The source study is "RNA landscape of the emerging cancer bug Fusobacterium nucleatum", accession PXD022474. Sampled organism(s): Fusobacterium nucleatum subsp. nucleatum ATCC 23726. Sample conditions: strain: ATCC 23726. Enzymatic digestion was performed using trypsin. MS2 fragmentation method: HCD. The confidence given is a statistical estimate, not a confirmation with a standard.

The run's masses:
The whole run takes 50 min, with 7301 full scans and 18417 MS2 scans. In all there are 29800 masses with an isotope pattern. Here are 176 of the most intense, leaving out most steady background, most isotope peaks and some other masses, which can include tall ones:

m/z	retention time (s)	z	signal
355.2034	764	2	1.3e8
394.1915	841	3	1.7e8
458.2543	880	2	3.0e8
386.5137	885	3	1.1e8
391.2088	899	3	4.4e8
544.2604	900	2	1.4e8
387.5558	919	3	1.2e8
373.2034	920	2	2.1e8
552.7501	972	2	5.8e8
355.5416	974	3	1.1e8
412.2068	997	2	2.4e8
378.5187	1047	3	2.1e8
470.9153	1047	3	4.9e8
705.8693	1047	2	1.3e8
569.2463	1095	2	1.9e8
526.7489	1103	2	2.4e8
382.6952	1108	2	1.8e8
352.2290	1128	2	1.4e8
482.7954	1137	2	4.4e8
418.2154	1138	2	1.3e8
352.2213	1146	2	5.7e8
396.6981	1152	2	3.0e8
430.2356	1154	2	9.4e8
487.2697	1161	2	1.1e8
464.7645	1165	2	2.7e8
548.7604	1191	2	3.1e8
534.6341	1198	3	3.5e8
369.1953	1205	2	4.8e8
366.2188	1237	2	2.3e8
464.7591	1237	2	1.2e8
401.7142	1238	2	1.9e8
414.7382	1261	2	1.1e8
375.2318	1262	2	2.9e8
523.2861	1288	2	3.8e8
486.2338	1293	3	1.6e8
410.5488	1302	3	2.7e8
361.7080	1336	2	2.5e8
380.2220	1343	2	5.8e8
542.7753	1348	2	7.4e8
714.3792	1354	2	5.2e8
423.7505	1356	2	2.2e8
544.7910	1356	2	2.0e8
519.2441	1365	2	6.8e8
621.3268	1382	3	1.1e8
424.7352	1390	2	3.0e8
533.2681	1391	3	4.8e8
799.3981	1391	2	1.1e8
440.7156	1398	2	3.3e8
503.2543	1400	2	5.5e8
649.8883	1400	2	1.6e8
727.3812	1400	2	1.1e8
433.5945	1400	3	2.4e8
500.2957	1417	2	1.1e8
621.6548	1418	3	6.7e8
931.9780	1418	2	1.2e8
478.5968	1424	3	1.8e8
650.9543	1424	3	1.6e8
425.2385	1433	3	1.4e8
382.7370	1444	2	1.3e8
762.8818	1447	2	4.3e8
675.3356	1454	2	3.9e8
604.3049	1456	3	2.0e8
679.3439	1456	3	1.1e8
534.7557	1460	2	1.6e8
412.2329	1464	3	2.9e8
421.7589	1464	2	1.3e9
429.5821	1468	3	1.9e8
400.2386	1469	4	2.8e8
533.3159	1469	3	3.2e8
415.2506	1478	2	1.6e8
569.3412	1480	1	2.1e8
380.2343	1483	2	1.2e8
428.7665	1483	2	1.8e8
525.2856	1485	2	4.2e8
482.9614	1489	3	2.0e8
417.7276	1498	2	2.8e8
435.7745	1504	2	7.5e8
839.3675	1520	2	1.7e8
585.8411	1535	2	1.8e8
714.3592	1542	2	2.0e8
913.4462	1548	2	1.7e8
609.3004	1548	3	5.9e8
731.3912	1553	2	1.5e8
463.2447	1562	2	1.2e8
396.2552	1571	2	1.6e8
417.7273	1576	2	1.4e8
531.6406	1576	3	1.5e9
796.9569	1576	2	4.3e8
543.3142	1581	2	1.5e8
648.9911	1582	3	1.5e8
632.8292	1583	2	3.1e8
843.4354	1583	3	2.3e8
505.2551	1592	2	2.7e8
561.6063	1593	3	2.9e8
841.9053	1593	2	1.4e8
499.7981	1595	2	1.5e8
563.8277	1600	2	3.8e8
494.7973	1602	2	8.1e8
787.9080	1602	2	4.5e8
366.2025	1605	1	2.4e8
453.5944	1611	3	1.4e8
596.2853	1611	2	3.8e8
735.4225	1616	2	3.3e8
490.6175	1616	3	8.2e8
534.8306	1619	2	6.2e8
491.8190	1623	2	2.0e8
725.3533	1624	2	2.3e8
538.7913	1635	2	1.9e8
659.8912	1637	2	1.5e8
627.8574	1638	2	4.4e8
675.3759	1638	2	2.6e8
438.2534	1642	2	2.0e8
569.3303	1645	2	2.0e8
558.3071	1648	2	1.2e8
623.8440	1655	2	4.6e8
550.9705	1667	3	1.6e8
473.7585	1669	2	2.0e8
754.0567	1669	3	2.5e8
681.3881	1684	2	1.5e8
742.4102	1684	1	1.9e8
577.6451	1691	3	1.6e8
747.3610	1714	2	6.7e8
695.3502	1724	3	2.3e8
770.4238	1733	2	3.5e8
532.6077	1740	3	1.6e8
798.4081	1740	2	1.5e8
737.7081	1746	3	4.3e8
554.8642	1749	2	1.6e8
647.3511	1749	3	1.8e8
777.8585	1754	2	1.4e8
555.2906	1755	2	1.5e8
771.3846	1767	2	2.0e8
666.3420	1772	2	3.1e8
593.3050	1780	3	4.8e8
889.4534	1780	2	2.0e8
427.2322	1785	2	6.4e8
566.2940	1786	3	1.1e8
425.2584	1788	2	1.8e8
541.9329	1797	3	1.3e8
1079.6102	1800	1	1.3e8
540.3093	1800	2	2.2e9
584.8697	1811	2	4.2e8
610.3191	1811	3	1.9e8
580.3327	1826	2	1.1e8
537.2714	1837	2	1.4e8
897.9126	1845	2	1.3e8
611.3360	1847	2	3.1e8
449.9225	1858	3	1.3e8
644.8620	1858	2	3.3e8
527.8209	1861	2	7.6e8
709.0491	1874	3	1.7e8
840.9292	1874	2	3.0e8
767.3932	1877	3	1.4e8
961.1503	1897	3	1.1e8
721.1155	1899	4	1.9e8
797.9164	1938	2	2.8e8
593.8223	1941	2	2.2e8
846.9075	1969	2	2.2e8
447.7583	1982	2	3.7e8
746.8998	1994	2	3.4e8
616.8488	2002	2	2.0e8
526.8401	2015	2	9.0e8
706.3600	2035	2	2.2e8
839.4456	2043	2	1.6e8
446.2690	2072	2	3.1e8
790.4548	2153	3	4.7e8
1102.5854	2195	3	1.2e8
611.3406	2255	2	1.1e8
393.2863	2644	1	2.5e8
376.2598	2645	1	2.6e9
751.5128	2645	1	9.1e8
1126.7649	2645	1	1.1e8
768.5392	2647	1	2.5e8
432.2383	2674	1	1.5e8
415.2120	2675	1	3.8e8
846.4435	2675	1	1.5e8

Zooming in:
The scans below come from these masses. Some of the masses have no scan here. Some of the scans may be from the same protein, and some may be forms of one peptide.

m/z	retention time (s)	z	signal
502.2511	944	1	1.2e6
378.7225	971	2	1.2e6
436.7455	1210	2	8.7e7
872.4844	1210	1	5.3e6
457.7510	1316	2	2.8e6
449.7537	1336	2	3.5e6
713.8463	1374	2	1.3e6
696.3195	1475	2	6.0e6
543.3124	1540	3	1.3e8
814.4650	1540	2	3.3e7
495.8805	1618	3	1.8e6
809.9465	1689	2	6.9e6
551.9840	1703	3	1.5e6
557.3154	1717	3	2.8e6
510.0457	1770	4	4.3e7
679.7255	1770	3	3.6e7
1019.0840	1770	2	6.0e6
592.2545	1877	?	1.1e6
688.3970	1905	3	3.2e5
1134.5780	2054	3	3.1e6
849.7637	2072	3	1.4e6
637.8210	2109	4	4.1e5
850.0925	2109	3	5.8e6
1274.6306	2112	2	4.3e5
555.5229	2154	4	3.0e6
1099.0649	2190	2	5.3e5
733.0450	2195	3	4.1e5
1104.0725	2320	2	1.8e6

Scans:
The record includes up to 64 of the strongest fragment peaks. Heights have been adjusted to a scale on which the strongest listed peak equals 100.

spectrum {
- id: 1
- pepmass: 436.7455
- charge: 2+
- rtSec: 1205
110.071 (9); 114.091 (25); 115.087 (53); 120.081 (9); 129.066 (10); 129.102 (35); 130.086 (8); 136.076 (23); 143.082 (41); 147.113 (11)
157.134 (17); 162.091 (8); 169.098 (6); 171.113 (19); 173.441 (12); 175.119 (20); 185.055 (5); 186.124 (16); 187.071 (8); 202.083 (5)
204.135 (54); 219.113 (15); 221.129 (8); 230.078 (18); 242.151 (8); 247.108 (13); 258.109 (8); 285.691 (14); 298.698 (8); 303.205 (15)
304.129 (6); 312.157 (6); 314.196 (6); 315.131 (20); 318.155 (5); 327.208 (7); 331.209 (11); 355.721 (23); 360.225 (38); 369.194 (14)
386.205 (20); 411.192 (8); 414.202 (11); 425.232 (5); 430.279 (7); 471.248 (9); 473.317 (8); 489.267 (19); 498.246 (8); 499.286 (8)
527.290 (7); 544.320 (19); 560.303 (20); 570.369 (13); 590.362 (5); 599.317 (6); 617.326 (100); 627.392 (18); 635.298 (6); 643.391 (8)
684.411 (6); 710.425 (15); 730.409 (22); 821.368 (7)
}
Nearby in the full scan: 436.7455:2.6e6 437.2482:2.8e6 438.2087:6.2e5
Best candidate: AALGAEGVGK [near certain]
Peak labels: 147.113 -> y1; 204.135 -> y2; 303.205 -> y3; 360.225 -> y4; 489.267 -> y5; 560.303 -> y6; 617.326 -> y7; 730.409 -> y8; 143.082 -> b2; 129.102 -> y1-18; 130.086 -> y1-17; 186.124 -> y2-18; 599.317 -> y7-18; 115.087 -> a2; 242.151 -> int(ALG); 258.109 -> int(GAE); 315.131 -> int(GAEG)

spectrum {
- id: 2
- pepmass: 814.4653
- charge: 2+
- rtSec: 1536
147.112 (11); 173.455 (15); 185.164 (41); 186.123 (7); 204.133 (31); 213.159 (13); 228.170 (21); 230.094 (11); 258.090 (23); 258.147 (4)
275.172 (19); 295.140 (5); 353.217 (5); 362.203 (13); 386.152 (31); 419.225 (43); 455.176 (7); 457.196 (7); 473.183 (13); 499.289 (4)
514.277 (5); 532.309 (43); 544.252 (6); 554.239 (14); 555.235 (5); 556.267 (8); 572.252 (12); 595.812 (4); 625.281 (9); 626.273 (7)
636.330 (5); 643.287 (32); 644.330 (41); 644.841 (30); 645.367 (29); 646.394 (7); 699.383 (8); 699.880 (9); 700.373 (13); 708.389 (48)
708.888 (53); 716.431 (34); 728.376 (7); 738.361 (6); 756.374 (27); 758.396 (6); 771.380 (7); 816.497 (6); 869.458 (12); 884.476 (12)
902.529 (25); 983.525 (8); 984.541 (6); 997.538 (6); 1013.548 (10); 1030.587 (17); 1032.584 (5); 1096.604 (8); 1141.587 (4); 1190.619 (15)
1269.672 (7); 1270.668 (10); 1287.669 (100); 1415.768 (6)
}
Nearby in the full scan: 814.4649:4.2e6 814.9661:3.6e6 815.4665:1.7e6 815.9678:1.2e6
Best candidate: LVKPC[Carbamidomethyl]QSVAILGSAGK [near certain]
Peak labels: 147.112 -> y1; 204.133 -> y2; 275.172 -> y3; 362.203 -> y4; 419.225 -> y5; 532.309 -> y6; 716.431 -> y8; 902.529 -> y10; 1030.587 -> y11; 1190.619 -> y12; 595.812 -> y12^2+; 1287.669 -> y13; 644.330 -> y13^2+; 1415.768 -> y14; 708.389 -> y14^2+; 213.159 -> b2; 983.525 -> b9; 1096.604 -> b10; 186.123 -> y2-18; 258.147 -> y3-17; 1013.548 -> y11-17; 1269.672 -> y13-18; 699.383 -> y14-18^2+; 699.880 -> y14-17^2+; 185.164 -> a2; 228.170 -> int(VK); 230.094 -> int(PC[Carbamidomethyl]-28); 258.090 -> int(PC[Carbamidomethyl]); 386.152 -> int(PC[Carbamidomethyl]Q); 473.183 -> int(PC[Carbamidomethyl]QS); 572.252 -> int(PC[Carbamidomethyl]QSV); 643.287 -> int(PC[Carbamidomethyl]QSVA); 708.888 -> y14^2+ iso1; 1270.668 -> y13-18 iso1

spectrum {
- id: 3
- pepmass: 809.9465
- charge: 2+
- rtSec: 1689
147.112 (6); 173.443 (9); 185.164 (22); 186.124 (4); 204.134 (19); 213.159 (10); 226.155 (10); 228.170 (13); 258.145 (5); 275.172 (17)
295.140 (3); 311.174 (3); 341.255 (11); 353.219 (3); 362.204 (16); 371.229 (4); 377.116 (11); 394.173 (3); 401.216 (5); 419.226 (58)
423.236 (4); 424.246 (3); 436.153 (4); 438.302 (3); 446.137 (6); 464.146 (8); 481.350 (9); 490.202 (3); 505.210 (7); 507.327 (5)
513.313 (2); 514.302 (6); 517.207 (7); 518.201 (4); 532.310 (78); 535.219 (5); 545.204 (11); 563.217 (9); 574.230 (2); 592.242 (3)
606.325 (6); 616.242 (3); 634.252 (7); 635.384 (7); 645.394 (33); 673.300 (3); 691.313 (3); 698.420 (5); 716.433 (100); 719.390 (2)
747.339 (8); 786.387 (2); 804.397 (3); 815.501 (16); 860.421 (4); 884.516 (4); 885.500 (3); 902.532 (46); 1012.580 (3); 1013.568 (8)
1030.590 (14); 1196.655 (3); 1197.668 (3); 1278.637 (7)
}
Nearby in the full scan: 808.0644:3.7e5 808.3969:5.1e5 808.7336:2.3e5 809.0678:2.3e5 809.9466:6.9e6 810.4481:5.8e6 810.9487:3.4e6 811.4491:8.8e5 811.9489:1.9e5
Compared with scan 2, the neutral mass is about 9.04 Da lighter. The peaks in common include that scan's y2, y3, y4, y5, y6, y8, y10 and y11. Shifted by that mass: scan 2's y13 to 1278.637.
Best candidate: LVKPC[Trioxidation]QSVAILGSAGK [likely]
Peak labels: 147.112 -> y1; 204.134 -> y2; 275.172 -> y3; 362.204 -> y4; 419.226 -> y5; 532.310 -> y6; 645.394 -> y7; 716.433 -> y8; 815.501 -> y9; 902.532 -> y10; 1030.590 -> y11; 1278.637 -> y13; 213.159 -> b2; 341.255 -> b3; 804.397 -> b7; 186.124 -> y2-18; 258.145 -> y3-17; 401.216 -> y5-18; 514.302 -> y6-18; 698.420 -> y8-18; 884.516 -> y10-18; 885.500 -> y10-17; 1012.580 -> y11-18; 1013.568 -> y11-17; 786.387 -> b7-18; 185.164 -> a2; 226.155 -> int(KP); 228.170 -> int(VK); 371.229 -> int(SVAI); 377.116 -> int(PC[Trioxidation]Q); 464.146 -> int(PC[Trioxidation]QS); 505.210 -> int(KPC[Trioxidation]Q); 563.217 -> int(PC[Trioxidation]QSV); 634.252 -> int(PC[Trioxidation]QSVA)

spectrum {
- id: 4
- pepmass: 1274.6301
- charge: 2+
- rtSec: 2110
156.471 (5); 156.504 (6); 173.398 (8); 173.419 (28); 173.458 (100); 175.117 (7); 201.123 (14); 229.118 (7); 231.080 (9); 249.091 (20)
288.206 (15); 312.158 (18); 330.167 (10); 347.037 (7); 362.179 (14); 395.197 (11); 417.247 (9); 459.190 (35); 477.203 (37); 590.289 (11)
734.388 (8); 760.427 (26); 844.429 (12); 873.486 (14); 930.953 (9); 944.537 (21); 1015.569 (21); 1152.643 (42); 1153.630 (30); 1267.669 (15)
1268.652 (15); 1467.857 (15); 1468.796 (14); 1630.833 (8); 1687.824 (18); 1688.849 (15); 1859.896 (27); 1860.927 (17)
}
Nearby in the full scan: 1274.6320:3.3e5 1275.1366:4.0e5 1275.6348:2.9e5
Best candidate: DITM[Oxidation]IVGN[Deamidated]GYTVDHAAITLEELR [very likely]
Peak labels: 175.117 -> y1; 288.206 -> y2; 417.247 -> y3; 760.427 -> y6; 944.537 -> y8; 1015.569 -> y9; 1152.643 -> y10; 1267.669 -> y11; 734.388 -> y13^2+; 1630.833 -> y14; 844.429 -> y15^2+; 1859.896 -> y17; 229.118 -> b2; 330.167 -> b3; 477.203 -> b4; 590.289 -> b5; 312.158 -> b3-18; 459.190 -> b4-18; 201.123 -> a2; 231.080 -> int(TM[Oxidation]-18); 249.091 -> int(TM[Oxidation])

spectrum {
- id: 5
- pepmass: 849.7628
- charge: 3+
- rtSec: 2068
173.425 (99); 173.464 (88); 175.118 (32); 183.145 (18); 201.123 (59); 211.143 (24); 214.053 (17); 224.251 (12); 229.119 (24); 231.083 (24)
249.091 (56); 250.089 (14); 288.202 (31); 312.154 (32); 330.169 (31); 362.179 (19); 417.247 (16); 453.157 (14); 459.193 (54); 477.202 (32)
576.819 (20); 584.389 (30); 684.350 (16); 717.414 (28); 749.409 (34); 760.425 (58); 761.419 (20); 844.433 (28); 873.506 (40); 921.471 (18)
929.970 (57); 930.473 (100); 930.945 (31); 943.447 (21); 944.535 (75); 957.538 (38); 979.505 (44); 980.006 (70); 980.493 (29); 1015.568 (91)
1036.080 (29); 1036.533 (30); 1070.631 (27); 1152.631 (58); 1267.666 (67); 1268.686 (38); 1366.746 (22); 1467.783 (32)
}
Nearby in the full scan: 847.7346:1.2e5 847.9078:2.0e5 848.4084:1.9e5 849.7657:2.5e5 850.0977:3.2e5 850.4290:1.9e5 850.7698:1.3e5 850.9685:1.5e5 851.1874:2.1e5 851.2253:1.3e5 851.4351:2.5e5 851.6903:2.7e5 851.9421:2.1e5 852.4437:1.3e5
Against scan 4, this peptide measures about 0.98 Da lighter. Shared peaks include that scan's y2, y3, y6, y8, y9, y10, y11 and y15^2+.
Best candidate: DITM[Oxidation]IVGNGYTVDHAAITLEELR [near certain]
Peak labels: 175.118 -> y1; 288.202 -> y2; 417.247 -> y3; 760.425 -> y6; 873.506 -> y7; 944.535 -> y8; 1015.568 -> y9; 1152.631 -> y10; 576.819 -> y10^2+; 1267.666 -> y11; 1366.746 -> y12; 1467.783 -> y13; 844.433 -> y15^2+; 929.970 -> y17^2+; 979.505 -> y18^2+; 229.119 -> b2; 330.169 -> b3; 477.202 -> b4; 921.471 -> y17-17^2+; 312.154 -> b3-18; 459.193 -> b4-18; 201.123 -> a2; 249.091 -> int(TM[Oxidation]); 930.473 -> y17^2+ iso1; 980.006 -> y18^2+ iso1

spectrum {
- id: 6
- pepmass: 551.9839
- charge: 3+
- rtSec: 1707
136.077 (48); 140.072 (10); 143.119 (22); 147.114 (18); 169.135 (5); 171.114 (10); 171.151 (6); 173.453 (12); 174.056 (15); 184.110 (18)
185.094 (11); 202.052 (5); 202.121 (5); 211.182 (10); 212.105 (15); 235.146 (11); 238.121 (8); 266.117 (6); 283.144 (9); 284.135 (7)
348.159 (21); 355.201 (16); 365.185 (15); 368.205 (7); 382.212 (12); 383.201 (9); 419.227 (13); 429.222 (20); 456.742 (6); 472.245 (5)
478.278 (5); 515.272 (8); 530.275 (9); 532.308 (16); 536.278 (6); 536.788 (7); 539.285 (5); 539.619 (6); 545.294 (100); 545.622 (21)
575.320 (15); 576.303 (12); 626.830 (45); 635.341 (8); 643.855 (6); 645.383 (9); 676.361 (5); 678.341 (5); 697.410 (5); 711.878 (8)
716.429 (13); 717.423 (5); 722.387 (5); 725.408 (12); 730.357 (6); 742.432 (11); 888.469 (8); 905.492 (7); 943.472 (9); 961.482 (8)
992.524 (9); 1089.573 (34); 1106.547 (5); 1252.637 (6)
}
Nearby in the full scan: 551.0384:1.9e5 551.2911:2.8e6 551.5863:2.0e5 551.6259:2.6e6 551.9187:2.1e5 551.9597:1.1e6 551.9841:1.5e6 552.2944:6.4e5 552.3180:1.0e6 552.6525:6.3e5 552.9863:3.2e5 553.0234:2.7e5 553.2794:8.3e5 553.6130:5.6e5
Best candidate: [Delta:H(2)C(2)]-LVKPC[Carbamidomethyl]QSVAILGSAGK [long shot]
Peak labels: 147.114 -> y1; 419.227 -> y5; 532.308 -> y6; 645.383 -> y7; 716.429 -> y8; 515.272 -> y6-17; 635.341 -> y13-18^2+; 992.524 -> b9-17; 211.182 -> a2

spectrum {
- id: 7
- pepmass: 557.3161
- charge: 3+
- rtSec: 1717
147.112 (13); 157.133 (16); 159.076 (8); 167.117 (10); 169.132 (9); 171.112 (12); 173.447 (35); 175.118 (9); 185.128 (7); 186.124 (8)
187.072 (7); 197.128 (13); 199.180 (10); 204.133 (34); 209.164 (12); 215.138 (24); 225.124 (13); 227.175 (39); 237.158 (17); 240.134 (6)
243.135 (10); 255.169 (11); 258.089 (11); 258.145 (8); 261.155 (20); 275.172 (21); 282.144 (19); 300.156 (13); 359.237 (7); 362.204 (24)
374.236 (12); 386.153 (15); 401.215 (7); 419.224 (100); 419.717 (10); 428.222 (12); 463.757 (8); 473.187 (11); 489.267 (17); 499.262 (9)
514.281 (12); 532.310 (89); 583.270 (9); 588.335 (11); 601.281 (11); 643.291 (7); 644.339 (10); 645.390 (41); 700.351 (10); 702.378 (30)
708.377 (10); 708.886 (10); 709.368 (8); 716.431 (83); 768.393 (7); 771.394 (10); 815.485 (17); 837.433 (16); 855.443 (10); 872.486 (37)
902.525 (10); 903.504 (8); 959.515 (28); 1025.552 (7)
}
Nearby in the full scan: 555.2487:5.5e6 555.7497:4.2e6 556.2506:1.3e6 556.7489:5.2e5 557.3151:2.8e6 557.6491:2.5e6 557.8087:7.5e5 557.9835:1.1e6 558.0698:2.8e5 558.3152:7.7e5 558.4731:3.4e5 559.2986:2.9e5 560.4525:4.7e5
Against scan 2, the neutral mass is about 42.01 Da heavier. Shared peaks include scan 2's y3, y4, y5, y6, y8, y10, y13^2+ and y14^2+. Shifted by that mass: that scan's b2 to 255.169, b9 to 1025.552.
Best candidate: [Acetyl]-LVKPC[Carbamidomethyl]QSVAILGSAGK [likely]
Peak labels: 147.112 -> y1; 204.133 -> y2; 275.172 -> y3; 362.204 -> y4; 419.224 -> y5; 532.310 -> y6; 645.390 -> y7; 716.431 -> y8; 815.485 -> y9; 902.525 -> y10; 644.339 -> y13^2+; 708.377 -> y14^2+; 255.169 -> b2; 768.393 -> b6; 855.443 -> b7; 428.222 -> b7^2+; 1025.552 -> b9; 186.124 -> y2-18; 258.145 -> y3-17; 401.215 -> y5-18; 237.158 -> b2-18; 837.433 -> b7-18; 419.717 -> b7-17^2+; 227.175 -> a2; 157.133 -> int(AI-28); 159.076 -> int(SA); 171.112 -> int(VA); 185.128 -> int(AI); 258.089 -> int(PC[Carbamidomethyl])

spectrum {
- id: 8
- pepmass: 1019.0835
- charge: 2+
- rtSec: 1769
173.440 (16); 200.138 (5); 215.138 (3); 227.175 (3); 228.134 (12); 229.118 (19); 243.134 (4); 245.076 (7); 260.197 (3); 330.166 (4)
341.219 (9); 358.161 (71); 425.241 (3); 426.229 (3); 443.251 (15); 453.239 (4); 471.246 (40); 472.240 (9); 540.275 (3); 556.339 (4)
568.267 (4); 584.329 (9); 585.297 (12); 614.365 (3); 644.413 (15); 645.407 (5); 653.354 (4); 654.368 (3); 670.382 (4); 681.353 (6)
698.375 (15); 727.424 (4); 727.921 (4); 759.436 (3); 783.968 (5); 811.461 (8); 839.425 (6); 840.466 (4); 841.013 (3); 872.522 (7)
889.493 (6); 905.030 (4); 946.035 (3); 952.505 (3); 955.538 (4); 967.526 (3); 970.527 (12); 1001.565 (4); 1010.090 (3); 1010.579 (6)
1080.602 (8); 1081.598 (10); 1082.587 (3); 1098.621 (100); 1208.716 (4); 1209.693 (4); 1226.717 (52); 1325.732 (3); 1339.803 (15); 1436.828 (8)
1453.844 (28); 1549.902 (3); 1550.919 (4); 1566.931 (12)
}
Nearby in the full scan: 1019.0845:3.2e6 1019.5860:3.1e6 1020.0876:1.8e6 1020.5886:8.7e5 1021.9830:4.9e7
Best candidate: IDEIINIKPEIDRVEIK [near certain]
Peak labels: 260.197 -> y2; 644.413 -> y5; 759.436 -> y6; 872.522 -> y7; 1001.565 -> y8; 1098.621 -> y9; 1226.717 -> y10; 1339.803 -> y11; 1453.844 -> y12; 727.424 -> y12^2+; 1566.931 -> y13; 783.968 -> y13^2+; 905.030 -> y15^2+; 229.118 -> b2; 358.161 -> b3; 471.246 -> b4; 584.329 -> b5; 698.375 -> b6; 811.461 -> b7; 889.493 -> b15^2+; 946.035 -> b16^2+; 1080.602 -> y9-18; 1081.598 -> y9-17; 1208.716 -> y10-18; 1209.693 -> y10-17; 1436.828 -> y12-17; 1549.902 -> y13-17; 453.239 -> b4-18; 681.353 -> b6-17; 330.166 -> a3; 443.251 -> a4; 556.339 -> a5; 670.382 -> a6; 1010.090 -> precursor-18^2+; 1010.579 -> precursor-17^2+; 200.138 -> int(IN-28); 215.138 -> int(EI-28); 227.175 -> int(II); 228.134 -> int(IN); 243.134 -> int(EI); 245.076 -> int(DE); 341.219 -> int(IIN); 727.921 -> y12^2+ iso1

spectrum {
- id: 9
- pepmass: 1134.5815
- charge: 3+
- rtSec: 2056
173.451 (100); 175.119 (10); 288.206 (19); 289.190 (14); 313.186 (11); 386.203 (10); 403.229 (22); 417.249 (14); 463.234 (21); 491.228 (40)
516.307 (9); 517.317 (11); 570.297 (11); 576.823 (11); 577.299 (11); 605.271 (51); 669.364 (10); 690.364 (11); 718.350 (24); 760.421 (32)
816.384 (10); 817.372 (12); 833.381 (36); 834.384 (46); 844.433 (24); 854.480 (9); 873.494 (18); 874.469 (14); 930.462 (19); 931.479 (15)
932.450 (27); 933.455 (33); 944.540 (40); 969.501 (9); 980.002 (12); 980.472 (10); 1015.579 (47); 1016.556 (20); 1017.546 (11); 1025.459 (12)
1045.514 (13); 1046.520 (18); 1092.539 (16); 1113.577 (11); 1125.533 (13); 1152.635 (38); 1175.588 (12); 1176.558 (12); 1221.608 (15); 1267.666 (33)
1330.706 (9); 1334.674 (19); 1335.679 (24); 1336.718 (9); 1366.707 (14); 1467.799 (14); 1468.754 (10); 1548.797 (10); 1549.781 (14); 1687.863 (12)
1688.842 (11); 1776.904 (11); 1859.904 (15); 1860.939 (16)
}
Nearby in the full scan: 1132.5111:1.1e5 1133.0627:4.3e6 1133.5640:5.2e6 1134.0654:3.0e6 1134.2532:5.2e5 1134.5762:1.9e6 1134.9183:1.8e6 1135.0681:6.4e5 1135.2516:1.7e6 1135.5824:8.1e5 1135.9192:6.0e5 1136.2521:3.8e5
Compared with scan 4, the neutral mass is about 853.48 Da heavier. The peaks in common include scan 4's y3, y6, y8, y9, y10, y11, y15^2+ and y17.
Best candidate: AALGAEGVGKDITM[Oxidation]IVGN[Deamidated]GYTVDHAAITLEELR [near certain]
Peak labels: 175.119 -> y1; 288.206 -> y2; 417.249 -> y3; 760.421 -> y6; 873.494 -> y7; 944.540 -> y8; 1015.579 -> y9; 1152.635 -> y10; 576.823 -> y10^2+; 1267.666 -> y11; 1366.707 -> y12; 1467.799 -> y13; 1687.863 -> y15; 844.433 -> y15^2+; 1859.904 -> y17; 930.462 -> y17^2+; 980.002 -> y18^2+; 313.186 -> b4; 570.297 -> b7; 669.364 -> b8; 854.480 -> b10; 969.501 -> b11; 1125.533 -> b23^2+

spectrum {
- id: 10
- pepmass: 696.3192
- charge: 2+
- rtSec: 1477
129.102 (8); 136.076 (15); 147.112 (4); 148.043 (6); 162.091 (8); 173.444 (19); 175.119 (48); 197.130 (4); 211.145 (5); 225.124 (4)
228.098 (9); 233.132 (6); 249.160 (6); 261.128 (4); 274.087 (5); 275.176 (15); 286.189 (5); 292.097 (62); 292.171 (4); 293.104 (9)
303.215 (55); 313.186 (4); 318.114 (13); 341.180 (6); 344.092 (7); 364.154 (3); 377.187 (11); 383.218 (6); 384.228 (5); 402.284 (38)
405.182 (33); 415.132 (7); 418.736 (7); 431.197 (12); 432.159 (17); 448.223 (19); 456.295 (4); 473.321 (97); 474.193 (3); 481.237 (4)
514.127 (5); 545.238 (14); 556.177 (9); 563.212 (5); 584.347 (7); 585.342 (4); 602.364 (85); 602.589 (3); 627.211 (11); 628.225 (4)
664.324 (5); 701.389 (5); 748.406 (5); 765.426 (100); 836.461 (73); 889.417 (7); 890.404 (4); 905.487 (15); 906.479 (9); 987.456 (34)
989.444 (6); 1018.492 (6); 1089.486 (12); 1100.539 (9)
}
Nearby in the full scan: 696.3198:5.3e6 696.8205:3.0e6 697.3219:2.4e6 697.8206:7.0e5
Best candidate: SGM[Oxidation]LC[Trioxidation]AYEAVKR [very likely]
Peak labels: 175.119 -> y1; 303.215 -> y2; 402.284 -> y3; 473.321 -> y4; 602.364 -> y5; 765.426 -> y6; 383.218 -> y6^2+; 836.461 -> y7; 418.736 -> y7^2+; 987.456 -> y8; 1100.539 -> y9; 292.097 -> b3; 405.182 -> b4; 556.177 -> b5; 627.211 -> b6; 286.189 -> y2-17; 456.295 -> y4-17; 584.347 -> y5-18; 585.342 -> y5-17; 748.406 -> y6-17; 228.098 -> b3-64; 274.087 -> b3-18; 341.180 -> b4-64; 563.212 -> b6-64; 377.187 -> a4; 664.324 -> precursor-64^2+; 233.132 -> int(M[Oxidation]L-28); 261.128 -> int(M[Oxidation]L); 364.154 -> int(AYE); 136.076 -> Y immonium

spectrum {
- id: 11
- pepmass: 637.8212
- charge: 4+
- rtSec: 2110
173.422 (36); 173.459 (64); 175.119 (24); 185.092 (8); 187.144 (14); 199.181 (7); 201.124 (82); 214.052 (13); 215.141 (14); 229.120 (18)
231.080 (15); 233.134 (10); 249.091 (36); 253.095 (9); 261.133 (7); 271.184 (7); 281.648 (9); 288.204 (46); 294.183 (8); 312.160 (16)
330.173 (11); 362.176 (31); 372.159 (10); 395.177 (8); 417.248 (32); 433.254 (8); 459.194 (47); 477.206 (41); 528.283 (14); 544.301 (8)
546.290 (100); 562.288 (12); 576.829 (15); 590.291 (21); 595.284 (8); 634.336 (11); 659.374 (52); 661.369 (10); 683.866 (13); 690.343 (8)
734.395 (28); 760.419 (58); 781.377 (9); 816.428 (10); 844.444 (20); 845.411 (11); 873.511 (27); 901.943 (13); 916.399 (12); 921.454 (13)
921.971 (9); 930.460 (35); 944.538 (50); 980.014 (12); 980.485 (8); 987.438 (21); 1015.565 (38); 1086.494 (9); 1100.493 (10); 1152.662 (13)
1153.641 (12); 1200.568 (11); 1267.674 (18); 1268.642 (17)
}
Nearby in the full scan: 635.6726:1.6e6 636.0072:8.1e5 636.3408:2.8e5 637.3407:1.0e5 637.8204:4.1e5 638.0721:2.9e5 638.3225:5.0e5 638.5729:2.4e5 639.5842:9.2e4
Same neutral mass as scan 4, in a different charge state and at about the same time. The peaks in common include scan 4's y2, y3, y6, y8, y9, y11, y13^2+ and y15^2+.
Best candidate: DITM[Oxidation]IVGN[Deamidated]GYTVDHAAITLEELR [near certain]
Peak labels: 175.119 -> y1; 288.204 -> y2; 417.248 -> y3; 546.290 -> y4; 659.374 -> y5; 760.419 -> y6; 873.511 -> y7; 944.538 -> y8; 1015.565 -> y9; 576.829 -> y10^2+; 1267.674 -> y11; 634.336 -> y11^2+; 683.866 -> y12^2+; 734.395 -> y13^2+; 844.444 -> y15^2+; 901.943 -> y16^2+; 930.460 -> y17^2+; 980.014 -> y18^2+; 229.120 -> b2; 477.206 -> b4; 590.291 -> b5; 528.283 -> y4-18; 921.454 -> y17-18^2+; 312.160 -> b3-18; 459.194 -> b4-18; 201.124 -> a2; 562.288 -> a5; 187.144 -> int(IT-28); 215.141 -> int(IT); 231.080 -> int(TM[Oxidation]-18); 249.091 -> int(TM[Oxidation]); 253.095 -> int(DH); 362.176 -> int(ITM[Oxidation])

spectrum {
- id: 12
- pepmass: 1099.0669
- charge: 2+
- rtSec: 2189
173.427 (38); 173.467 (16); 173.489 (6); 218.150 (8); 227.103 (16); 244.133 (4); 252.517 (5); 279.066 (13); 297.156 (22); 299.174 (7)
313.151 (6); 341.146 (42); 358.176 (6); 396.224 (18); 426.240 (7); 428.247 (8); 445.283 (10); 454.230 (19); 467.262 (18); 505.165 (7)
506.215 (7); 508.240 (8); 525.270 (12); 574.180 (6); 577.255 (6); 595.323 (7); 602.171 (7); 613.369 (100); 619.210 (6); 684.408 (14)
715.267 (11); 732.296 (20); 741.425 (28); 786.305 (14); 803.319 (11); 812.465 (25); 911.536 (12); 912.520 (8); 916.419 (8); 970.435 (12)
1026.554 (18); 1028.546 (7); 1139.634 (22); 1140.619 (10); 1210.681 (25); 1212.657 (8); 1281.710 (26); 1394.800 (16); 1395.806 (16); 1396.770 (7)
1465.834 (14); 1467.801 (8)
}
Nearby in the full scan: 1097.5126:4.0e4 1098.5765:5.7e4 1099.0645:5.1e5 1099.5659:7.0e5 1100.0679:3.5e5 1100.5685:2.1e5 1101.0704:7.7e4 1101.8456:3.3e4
Best candidate: DM[Dioxidation]PENLALAALDVAGAPAQVAK [very likely]
Peak labels: 218.150 -> y2; 445.283 -> y4; 613.369 -> y6; 684.408 -> y7; 741.425 -> y8; 812.465 -> y9; 911.536 -> y10; 1026.554 -> y11; 1139.634 -> y12; 1210.681 -> y13; 1281.710 -> y14; 1394.800 -> y15; 1465.834 -> y16; 279.066 -> b2; 505.165 -> b4; 619.210 -> b5; 732.296 -> b6; 803.319 -> b7; 916.419 -> b8; 428.247 -> y4-17; 602.171 -> b5-17; 715.267 -> b6-17; 786.305 -> b7-17; 970.435 -> b9-17; 227.103 -> int(PE); 297.156 -> int(PAQ); 299.174 -> int(NLA); 341.146 -> int(PEN); 396.224 -> int(PAQV); 454.230 -> int(PENL); 467.262 -> int(PAQVA); 525.270 -> int(PENLA); 1395.806 -> y15 iso1

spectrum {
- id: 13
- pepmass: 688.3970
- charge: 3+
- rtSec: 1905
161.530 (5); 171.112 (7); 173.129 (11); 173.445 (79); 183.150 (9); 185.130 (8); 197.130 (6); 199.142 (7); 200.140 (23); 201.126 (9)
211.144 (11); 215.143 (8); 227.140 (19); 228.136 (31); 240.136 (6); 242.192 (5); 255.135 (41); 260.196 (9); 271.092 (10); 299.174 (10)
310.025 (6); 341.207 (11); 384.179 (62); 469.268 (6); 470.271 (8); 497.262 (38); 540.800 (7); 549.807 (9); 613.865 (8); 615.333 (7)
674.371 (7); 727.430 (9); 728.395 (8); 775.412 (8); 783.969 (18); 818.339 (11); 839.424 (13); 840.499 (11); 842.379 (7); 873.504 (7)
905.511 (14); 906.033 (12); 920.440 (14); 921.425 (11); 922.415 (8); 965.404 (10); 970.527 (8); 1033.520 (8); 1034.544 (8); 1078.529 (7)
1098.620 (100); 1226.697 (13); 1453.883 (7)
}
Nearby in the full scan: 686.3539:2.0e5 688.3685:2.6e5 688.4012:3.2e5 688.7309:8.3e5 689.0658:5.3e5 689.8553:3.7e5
Best candidate: [Delta:H(2)C(2)]-IDEIINIKPEIDRVEIK [toss-up]
Peak labels: 260.196 -> y2; 1098.620 -> y9; 549.807 -> y9^2+; 1226.697 -> y10; 613.865 -> y10^2+; 727.430 -> y12^2+; 783.969 -> y13^2+; 840.499 -> y14^2+; 255.135 -> b2; 384.179 -> b3; 497.262 -> b4; 540.800 -> y9-18^2+; 227.140 -> a2; 469.268 -> a4; 200.140 -> int(IN-28); 228.136 -> int(IN)

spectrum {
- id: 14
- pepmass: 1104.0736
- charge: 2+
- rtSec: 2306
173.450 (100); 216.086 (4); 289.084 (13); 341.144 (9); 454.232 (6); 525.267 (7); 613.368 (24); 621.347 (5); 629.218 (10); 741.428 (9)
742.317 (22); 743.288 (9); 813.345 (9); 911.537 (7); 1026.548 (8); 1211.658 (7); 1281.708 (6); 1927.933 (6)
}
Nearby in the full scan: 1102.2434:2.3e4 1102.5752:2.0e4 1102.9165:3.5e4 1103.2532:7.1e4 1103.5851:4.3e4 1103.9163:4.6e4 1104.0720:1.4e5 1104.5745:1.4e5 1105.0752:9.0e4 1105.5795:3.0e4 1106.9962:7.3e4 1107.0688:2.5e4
Best candidate: [Delta:H(2)C(2)]-DM[Oxidation]PENLALAALDVAGAPAQVAK [toss-up]
Peak labels: 613.368 -> y6; 741.428 -> y8; 911.537 -> y10; 1026.548 -> y11; 1281.708 -> y14; 289.084 -> b2; 629.218 -> b5; 742.317 -> b6; 813.345 -> b7; 341.144 -> int(PEN); 454.232 -> int(PENL); 525.267 -> int(PENLA)

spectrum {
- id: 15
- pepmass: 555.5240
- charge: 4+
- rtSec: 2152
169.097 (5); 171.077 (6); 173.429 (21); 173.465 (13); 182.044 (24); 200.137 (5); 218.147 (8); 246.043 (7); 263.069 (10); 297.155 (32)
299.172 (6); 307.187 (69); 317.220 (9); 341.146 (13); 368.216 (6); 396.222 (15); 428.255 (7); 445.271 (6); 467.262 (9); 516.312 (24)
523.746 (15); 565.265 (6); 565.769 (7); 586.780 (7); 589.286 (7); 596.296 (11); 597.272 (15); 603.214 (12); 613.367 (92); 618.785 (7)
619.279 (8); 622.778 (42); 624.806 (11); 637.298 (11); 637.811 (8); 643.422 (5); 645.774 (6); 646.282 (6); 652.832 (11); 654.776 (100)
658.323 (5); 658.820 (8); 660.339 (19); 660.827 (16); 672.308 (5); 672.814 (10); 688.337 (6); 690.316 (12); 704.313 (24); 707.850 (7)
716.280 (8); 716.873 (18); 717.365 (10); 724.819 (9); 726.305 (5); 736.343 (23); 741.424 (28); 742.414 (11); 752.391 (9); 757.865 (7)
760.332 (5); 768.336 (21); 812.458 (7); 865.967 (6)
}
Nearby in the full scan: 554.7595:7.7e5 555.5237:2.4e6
Compared with scan 12, this peptide measures about 21.95 Da heavier. Recurring here: that scan's y2, y4, y6, y8 and y9.
Best candidate: DM[Oxidation]PENLALAALDVAGAPAQVAK and a calcium ion in place of two protons (+37.947 Da), position not fixed by the fragments [very likely]
Peak labels: 218.147 -> y2; 317.220 -> y3; 445.271 -> y4; 516.312 -> y5; 613.367 -> y6; 307.187 -> y6^2+; 741.424 -> y8; 812.458 -> y9; 589.286 -> y12^2+; 624.806 -> y13^2+; 660.339 -> y14^2+; 716.873 -> y15^2+; 752.391 -> y16^2+; 865.967 -> y18^2+; 263.069 -> b2; 603.214 -> b5; 716.280 -> b6; 200.137 -> y2-18; 428.255 -> y4-17; 523.746 -> y11-18^2+; 297.155 -> int(PAQ); 299.172 -> int(NLA); 341.146 -> int(PEN); 396.222 -> int(PAQV); 467.262 -> int(PAQVA)

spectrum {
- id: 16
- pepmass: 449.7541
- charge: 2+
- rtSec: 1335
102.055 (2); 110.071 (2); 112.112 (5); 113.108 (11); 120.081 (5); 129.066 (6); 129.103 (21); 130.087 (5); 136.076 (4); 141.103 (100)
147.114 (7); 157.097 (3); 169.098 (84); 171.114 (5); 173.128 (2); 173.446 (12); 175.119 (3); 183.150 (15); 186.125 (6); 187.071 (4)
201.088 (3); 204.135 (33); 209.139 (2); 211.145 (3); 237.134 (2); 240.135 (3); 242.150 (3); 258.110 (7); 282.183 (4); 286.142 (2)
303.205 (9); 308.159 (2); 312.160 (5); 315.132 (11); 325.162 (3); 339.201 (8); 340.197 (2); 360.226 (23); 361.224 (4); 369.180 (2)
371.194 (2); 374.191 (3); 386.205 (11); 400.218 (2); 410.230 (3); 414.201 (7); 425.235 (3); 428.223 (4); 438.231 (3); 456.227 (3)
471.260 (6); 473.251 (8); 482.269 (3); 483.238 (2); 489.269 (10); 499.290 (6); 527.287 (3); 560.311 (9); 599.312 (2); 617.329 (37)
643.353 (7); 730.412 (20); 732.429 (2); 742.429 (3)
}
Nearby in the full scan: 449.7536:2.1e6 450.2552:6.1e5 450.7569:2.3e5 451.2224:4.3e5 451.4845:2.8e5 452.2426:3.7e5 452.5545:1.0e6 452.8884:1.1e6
Relative to scan 1, this peptide measures about 26.02 Da heavier. Shared peaks include that scan's y1, y2, y3, y4, y5, y6, y7 and y8. Moved by the same mass: that scan's b2 to 169.098.
Best candidate: [Delta:H(2)C(2)]-AALGAEGVGK [very likely]
Peak labels: 147.114 -> y1; 204.135 -> y2; 303.205 -> y3; 360.226 -> y4; 489.269 -> y5; 560.311 -> y6; 617.329 -> y7; 730.412 -> y8; 169.098 -> b2; 282.183 -> b3; 339.201 -> b4; 129.103 -> y1-18; 130.087 -> y1-17; 186.125 -> y2-18; 471.260 -> y5-18; 599.312 -> y7-18; 141.103 -> a2; 129.066 -> int(GA); 157.097 -> int(GV); 171.114 -> int(LG); 187.071 -> int(EG); 201.088 -> int(AE); 242.150 -> int(ALG); 258.110 -> int(GAE); 286.142 -> int(EGV); 315.132 -> int(GAEG); 371.194 -> int(LGAE); 102.055 -> E immonium

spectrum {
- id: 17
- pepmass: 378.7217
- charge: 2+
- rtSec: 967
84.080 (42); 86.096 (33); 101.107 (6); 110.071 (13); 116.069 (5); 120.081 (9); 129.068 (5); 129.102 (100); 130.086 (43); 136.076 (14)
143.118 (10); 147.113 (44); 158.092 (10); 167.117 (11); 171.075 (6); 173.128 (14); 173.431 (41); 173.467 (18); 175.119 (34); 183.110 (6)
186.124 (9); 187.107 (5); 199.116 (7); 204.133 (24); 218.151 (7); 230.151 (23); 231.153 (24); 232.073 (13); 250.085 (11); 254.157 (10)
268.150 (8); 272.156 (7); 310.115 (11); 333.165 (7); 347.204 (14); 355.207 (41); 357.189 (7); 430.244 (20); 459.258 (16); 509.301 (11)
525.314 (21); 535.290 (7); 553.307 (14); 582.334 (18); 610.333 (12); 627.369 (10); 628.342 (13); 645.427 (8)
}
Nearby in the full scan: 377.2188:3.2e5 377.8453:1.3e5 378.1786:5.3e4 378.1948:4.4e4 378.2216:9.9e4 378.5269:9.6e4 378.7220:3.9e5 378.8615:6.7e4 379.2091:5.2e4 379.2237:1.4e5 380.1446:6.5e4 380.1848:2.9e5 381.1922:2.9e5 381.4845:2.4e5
Best candidate: [Acetyl]-RVGPTGK [very likely]
Peak labels: 147.113 -> y1; 204.133 -> y2; 459.258 -> y5; 199.116 -> b1; 355.207 -> b3; 553.307 -> b5; 610.333 -> b6; 129.102 -> y1-18; 130.086 -> y1-17; 186.124 -> y2-18; 187.107 -> y2-17; 535.290 -> b5-18; 268.150 -> b5-18^2+; 525.314 -> a5; 582.334 -> a6; 84.080 -> K-17 immonium; 101.107 -> K immonium

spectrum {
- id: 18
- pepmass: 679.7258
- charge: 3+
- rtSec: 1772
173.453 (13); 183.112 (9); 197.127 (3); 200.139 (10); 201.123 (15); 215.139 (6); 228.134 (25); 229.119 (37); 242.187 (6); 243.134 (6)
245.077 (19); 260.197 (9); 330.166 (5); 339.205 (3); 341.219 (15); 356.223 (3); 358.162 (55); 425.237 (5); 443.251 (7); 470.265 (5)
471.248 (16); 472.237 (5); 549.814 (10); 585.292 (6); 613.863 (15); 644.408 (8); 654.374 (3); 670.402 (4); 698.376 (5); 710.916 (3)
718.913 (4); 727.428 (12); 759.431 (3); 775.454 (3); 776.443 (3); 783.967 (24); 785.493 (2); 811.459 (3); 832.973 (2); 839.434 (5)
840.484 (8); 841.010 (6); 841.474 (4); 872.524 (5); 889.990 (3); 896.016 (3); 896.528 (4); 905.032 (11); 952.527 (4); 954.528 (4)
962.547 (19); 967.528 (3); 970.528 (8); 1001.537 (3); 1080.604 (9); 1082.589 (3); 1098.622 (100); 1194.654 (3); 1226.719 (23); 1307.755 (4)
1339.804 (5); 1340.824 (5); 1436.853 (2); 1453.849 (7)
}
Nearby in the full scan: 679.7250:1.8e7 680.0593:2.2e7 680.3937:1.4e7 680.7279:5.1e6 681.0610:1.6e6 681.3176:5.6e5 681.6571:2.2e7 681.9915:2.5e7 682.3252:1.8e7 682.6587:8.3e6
Same neutral mass as scan 8, in a different charge state and at about the same time. The peaks in common include scan 8's y7, y9, y10, y11, y12, y12^2+, y13^2+ and y15^2+.
Best candidate: IDEIINIKPEIDRVEIK [near certain]
Peak labels: 260.197 -> y2; 644.408 -> y5; 759.431 -> y6; 872.524 -> y7; 1098.622 -> y9; 549.814 -> y9^2+; 1226.719 -> y10; 613.863 -> y10^2+; 1339.804 -> y11; 670.402 -> y11^2+; 1453.849 -> y12; 727.428 -> y12^2+; 783.967 -> y13^2+; 905.032 -> y15^2+; 962.547 -> y16^2+; 229.119 -> b2; 358.162 -> b3; 471.248 -> b4; 698.376 -> b6; 811.459 -> b7; 242.187 -> y2-18; 1080.604 -> y9-18; 718.913 -> y12-17^2+; 775.454 -> y13-17^2+; 896.016 -> y15-18^2+; 896.528 -> y15-17^2+; 201.123 -> a2; 330.166 -> a3; 443.251 -> a4; 200.139 -> int(IN-28); 215.139 -> int(EI-28); 228.134 -> int(IN); 243.134 -> int(EI); 245.077 -> int(DE); 341.219 -> int(IIN); 470.265 -> int(EIIN)

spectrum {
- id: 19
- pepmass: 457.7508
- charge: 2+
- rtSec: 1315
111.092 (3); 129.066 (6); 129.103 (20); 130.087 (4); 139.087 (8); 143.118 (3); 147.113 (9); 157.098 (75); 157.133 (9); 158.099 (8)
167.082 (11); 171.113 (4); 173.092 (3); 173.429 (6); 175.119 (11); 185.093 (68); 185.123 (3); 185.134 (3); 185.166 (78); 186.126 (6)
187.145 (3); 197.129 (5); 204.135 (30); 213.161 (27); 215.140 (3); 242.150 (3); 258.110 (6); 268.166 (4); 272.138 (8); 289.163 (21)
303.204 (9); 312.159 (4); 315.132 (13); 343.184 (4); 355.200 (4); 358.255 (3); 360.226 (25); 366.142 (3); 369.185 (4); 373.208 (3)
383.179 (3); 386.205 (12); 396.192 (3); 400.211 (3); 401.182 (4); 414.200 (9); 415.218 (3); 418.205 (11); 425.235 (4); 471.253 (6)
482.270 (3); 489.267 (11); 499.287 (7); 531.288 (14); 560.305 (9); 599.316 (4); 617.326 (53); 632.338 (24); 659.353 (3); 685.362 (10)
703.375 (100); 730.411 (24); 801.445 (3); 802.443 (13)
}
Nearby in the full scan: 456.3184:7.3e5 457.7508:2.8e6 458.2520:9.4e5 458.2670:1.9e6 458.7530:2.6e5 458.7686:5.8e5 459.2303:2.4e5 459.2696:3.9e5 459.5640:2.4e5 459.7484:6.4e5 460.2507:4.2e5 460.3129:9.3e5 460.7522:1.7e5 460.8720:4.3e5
Against scan 1, the neutral mass is about 42.01 Da heavier. Recurring here: that scan's y1, y2, y3, y4, y5, y6, y7 and y8. Moved by the same mass: scan 1's b2 to 185.093.
Best candidate: [Acetyl]-AALGAEGVGK [very likely]
Peak labels: 147.113 -> y1; 204.135 -> y2; 303.204 -> y3; 360.226 -> y4; 489.267 -> y5; 560.305 -> y6; 617.326 -> y7; 730.411 -> y8; 801.445 -> y9; 185.093 -> b2; 355.200 -> b4; 129.103 -> y1-18; 130.087 -> y1-17; 186.126 -> y2-18; 471.253 -> y5-18; 272.138 -> y6-17^2+; 599.316 -> y7-18; 167.082 -> b2-18; 157.098 -> a2; 129.066 -> int(GA); 143.118 -> int(LG-28); 171.113 -> int(LG); 242.150 -> int(ALG); 258.110 -> int(GAE); 315.132 -> int(GAEG); 158.099 -> a2 iso1

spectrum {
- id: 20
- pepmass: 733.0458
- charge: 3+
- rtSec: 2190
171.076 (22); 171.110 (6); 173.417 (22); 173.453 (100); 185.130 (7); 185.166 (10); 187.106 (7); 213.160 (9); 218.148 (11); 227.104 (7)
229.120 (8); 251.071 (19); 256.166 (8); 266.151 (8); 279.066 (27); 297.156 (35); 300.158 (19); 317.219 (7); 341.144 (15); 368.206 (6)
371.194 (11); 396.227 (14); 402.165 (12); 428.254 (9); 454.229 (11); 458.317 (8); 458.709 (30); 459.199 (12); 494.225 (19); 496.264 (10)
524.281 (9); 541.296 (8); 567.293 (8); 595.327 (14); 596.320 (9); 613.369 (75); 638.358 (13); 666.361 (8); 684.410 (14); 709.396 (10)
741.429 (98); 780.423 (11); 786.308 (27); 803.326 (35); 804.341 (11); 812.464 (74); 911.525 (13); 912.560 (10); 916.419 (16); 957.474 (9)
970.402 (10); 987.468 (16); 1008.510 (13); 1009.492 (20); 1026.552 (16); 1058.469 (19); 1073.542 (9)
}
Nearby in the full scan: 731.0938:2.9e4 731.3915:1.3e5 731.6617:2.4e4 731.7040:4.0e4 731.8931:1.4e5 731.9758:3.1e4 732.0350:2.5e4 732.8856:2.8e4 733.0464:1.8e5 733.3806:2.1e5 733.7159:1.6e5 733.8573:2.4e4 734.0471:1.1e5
Same neutral mass as scan 12, at another charge and at about the same time. Recurring here: that scan's b8, y2, y6, y7, y8, y9, y10 and y11.
Best candidate: DM[Dioxidation]PENLALAALDVAGAPAQVAK [very likely]
Peak labels: 218.148 -> y2; 317.219 -> y3; 613.369 -> y6; 684.410 -> y7; 741.429 -> y8; 812.464 -> y9; 911.525 -> y10; 1026.552 -> y11; 279.066 -> b2; 803.326 -> b7; 916.419 -> b8; 1058.469 -> b10; 428.254 -> y4-17; 786.308 -> b7-17; 970.402 -> b9-17; 251.071 -> a2; 185.130 -> int(LA); 227.104 -> int(PE); 229.120 -> int(LD); 256.166 -> int(ALA); 297.156 -> int(PAQ); 300.158 -> int(ALD); 341.144 -> int(PEN); 371.194 -> int(AALD); 396.227 -> int(PAQV); 454.229 -> int(PENL)

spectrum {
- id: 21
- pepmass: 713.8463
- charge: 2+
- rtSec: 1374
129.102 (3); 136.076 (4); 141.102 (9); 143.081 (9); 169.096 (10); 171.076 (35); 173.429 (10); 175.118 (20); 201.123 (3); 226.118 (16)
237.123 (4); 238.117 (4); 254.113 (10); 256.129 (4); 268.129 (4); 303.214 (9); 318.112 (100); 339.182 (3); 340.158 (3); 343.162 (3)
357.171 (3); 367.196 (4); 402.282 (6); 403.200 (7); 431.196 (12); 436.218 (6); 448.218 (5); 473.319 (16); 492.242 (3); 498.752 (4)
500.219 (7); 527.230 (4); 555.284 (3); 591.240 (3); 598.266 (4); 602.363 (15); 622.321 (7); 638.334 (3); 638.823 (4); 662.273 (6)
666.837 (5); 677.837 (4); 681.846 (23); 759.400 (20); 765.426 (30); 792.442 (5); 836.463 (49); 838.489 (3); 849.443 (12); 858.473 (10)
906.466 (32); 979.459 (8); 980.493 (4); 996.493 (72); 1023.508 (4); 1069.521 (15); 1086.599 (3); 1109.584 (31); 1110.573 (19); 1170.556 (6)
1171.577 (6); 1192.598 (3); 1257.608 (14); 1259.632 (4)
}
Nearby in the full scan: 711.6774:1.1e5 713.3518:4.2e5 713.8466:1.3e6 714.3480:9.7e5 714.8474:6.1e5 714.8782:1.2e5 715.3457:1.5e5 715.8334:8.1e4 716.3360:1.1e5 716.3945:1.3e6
Against scan 10, this peptide measures about 35.05 Da heavier. The peaks in common include scan 10's y1, y2, y3, y4, y5, y6 and y7.
Best candidate: [Delta:H(2)C(2)]-SGM[Oxidation]LC[Carbamidomethyl]AYEAVKR [very likely]
Peak labels: 175.118 -> y1; 303.214 -> y2; 402.282 -> y3; 473.319 -> y4; 602.363 -> y5; 765.426 -> y6; 836.463 -> y7; 996.493 -> y8; 498.752 -> y8^2+; 1109.584 -> y9; 171.076 -> b2; 318.112 -> b3; 431.196 -> b4; 979.459 -> y8-17; 254.113 -> b3-64; 367.196 -> b4-64; 527.230 -> b5-64; 598.266 -> b6-64; 143.081 -> a2; 403.200 -> a4; 681.846 -> precursor-64^2+; 136.076 -> Y immonium

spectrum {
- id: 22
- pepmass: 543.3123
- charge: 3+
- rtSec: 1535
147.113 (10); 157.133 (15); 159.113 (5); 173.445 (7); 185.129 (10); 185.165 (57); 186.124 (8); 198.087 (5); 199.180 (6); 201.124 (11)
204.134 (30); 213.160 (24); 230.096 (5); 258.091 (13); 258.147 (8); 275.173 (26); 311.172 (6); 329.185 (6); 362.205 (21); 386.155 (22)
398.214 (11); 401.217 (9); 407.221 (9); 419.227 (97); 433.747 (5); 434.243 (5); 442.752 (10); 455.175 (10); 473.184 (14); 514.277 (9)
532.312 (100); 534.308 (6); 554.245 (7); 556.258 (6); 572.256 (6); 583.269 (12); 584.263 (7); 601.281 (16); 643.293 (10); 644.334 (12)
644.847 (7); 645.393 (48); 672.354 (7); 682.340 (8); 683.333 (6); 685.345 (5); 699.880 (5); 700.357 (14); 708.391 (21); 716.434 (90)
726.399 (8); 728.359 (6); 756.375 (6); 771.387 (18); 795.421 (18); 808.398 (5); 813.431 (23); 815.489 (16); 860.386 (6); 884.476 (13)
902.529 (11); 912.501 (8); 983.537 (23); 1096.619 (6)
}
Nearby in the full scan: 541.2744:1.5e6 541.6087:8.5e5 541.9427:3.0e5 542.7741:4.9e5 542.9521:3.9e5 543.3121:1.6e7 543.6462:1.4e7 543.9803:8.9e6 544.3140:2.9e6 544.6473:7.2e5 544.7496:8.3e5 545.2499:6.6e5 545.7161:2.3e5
Same neutral mass as scan 2, in a different charge state and at about the same time. The peaks in common include scan 2's y2, y3, y4, y5, y6, y8, y10 and y14^2+.
Best candidate: LVKPC[Carbamidomethyl]QSVAILGSAGK [near certain]
Peak labels: 147.113 -> y1; 204.134 -> y2; 275.173 -> y3; 362.205 -> y4; 419.227 -> y5; 532.312 -> y6; 645.393 -> y7; 716.434 -> y8; 902.529 -> y10; 708.391 -> y14^2+; 213.160 -> b2; 726.399 -> b6; 813.431 -> b7; 407.221 -> b7^2+; 912.501 -> b8; 983.537 -> b9; 1096.619 -> b10; 186.124 -> y2-18; 258.147 -> y3-17; 401.217 -> y5-18; 699.880 -> y14-17^2+; 795.421 -> b7-18; 398.214 -> b7-18^2+; 185.165 -> a2; 157.133 -> int(AI-28); 185.129 -> int(AI); 230.096 -> int(PC[Carbamidomethyl]-28); 258.091 -> int(PC[Carbamidomethyl]); 329.185 -> int(LGSA); 473.184 -> int(PC[Carbamidomethyl]QS); 643.293 -> int(PC[Carbamidomethyl]QSVA)

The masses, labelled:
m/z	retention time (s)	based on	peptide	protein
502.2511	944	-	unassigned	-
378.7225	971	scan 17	[Acetyl]-RVGPTGK	kdd
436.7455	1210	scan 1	AALGAEGVGK	kdd
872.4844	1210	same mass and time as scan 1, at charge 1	AALGAEGVGK	kdd
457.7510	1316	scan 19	[Acetyl]-AALGAEGVGK	kdd
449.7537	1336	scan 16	[Delta:H(2)C(2)]-AALGAEGVGK	kdd
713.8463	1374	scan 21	[Delta:H(2)C(2)]-SGM[Oxidation]LC[Carbamidomethyl]AYEAVKR	kdd
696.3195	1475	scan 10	SGM[Oxidation]LC[Trioxidation]AYEAVKR	kdd
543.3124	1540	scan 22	LVKPC[Carbamidomethyl]QSVAILGSAGK	kdd
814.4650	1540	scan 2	LVKPC[Carbamidomethyl]QSVAILGSAGK	kdd
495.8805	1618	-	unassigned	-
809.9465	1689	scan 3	LVKPC[Trioxidation]QSVAILGSAGK (uncertain)	kdd, if the peptide is right
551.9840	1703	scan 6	[Delta:H(2)C(2)]-LVKPC[Carbamidomethyl]QSVAILGSAGK (only a guess)	kdd, if the peptide is right
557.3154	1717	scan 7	[Acetyl]-LVKPC[Carbamidomethyl]QSVAILGSAGK (uncertain)	kdd, if the peptide is right
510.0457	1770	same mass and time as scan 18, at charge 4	IDEIINIKPEIDRVEIK	kdd
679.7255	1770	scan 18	IDEIINIKPEIDRVEIK	kdd
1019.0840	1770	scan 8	IDEIINIKPEIDRVEIK	kdd
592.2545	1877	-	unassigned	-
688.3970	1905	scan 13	[Delta:H(2)C(2)]-IDEIINIKPEIDRVEIK (only a guess)	kdd, if the peptide is right
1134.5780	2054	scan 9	AALGAEGVGKDITM[Oxidation]IVGN[Deamidated]GYTVDHAAITLEELR	kdd
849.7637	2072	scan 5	DITM[Oxidation]IVGNGYTVDHAAITLEELR	kdd
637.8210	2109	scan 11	DITM[Oxidation]IVGN[Deamidated]GYTVDHAAITLEELR	kdd
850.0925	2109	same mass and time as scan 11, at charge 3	DITM[Oxidation]IVGN[Deamidated]GYTVDHAAITLEELR	kdd
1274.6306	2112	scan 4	DITM[Oxidation]IVGN[Deamidated]GYTVDHAAITLEELR	kdd
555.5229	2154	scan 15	DM[Oxidation]PENLALAALDVAGAPAQVAK with a calcium ion in place of two protons (+37.947 Da) (unlocalised)	kdd
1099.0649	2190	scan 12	DM[Dioxidation]PENLALAALDVAGAPAQVAK	kdd
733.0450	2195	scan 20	DM[Dioxidation]PENLALAALDVAGAPAQVAK	kdd
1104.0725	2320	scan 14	[Delta:H(2)C(2)]-DM[Oxidation]PENLALAALDVAGAPAQVAK (only a guess)	kdd, if the peptide is right

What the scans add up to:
- Scans 1, 2, 4, 5, 8, 9, 10, 11, 12, 15, 16, 17, 18, 19, 20, 21 and 22: 8 peptides of L-erythro-3,5-diaminohexanoate dehydrogenase (kdd, Q8RHX3). These scans cover residues 126-142, 159-214 and 299-331 of its 345 residues. Scans 3, 6, 7, 13 and 14 may belong here too.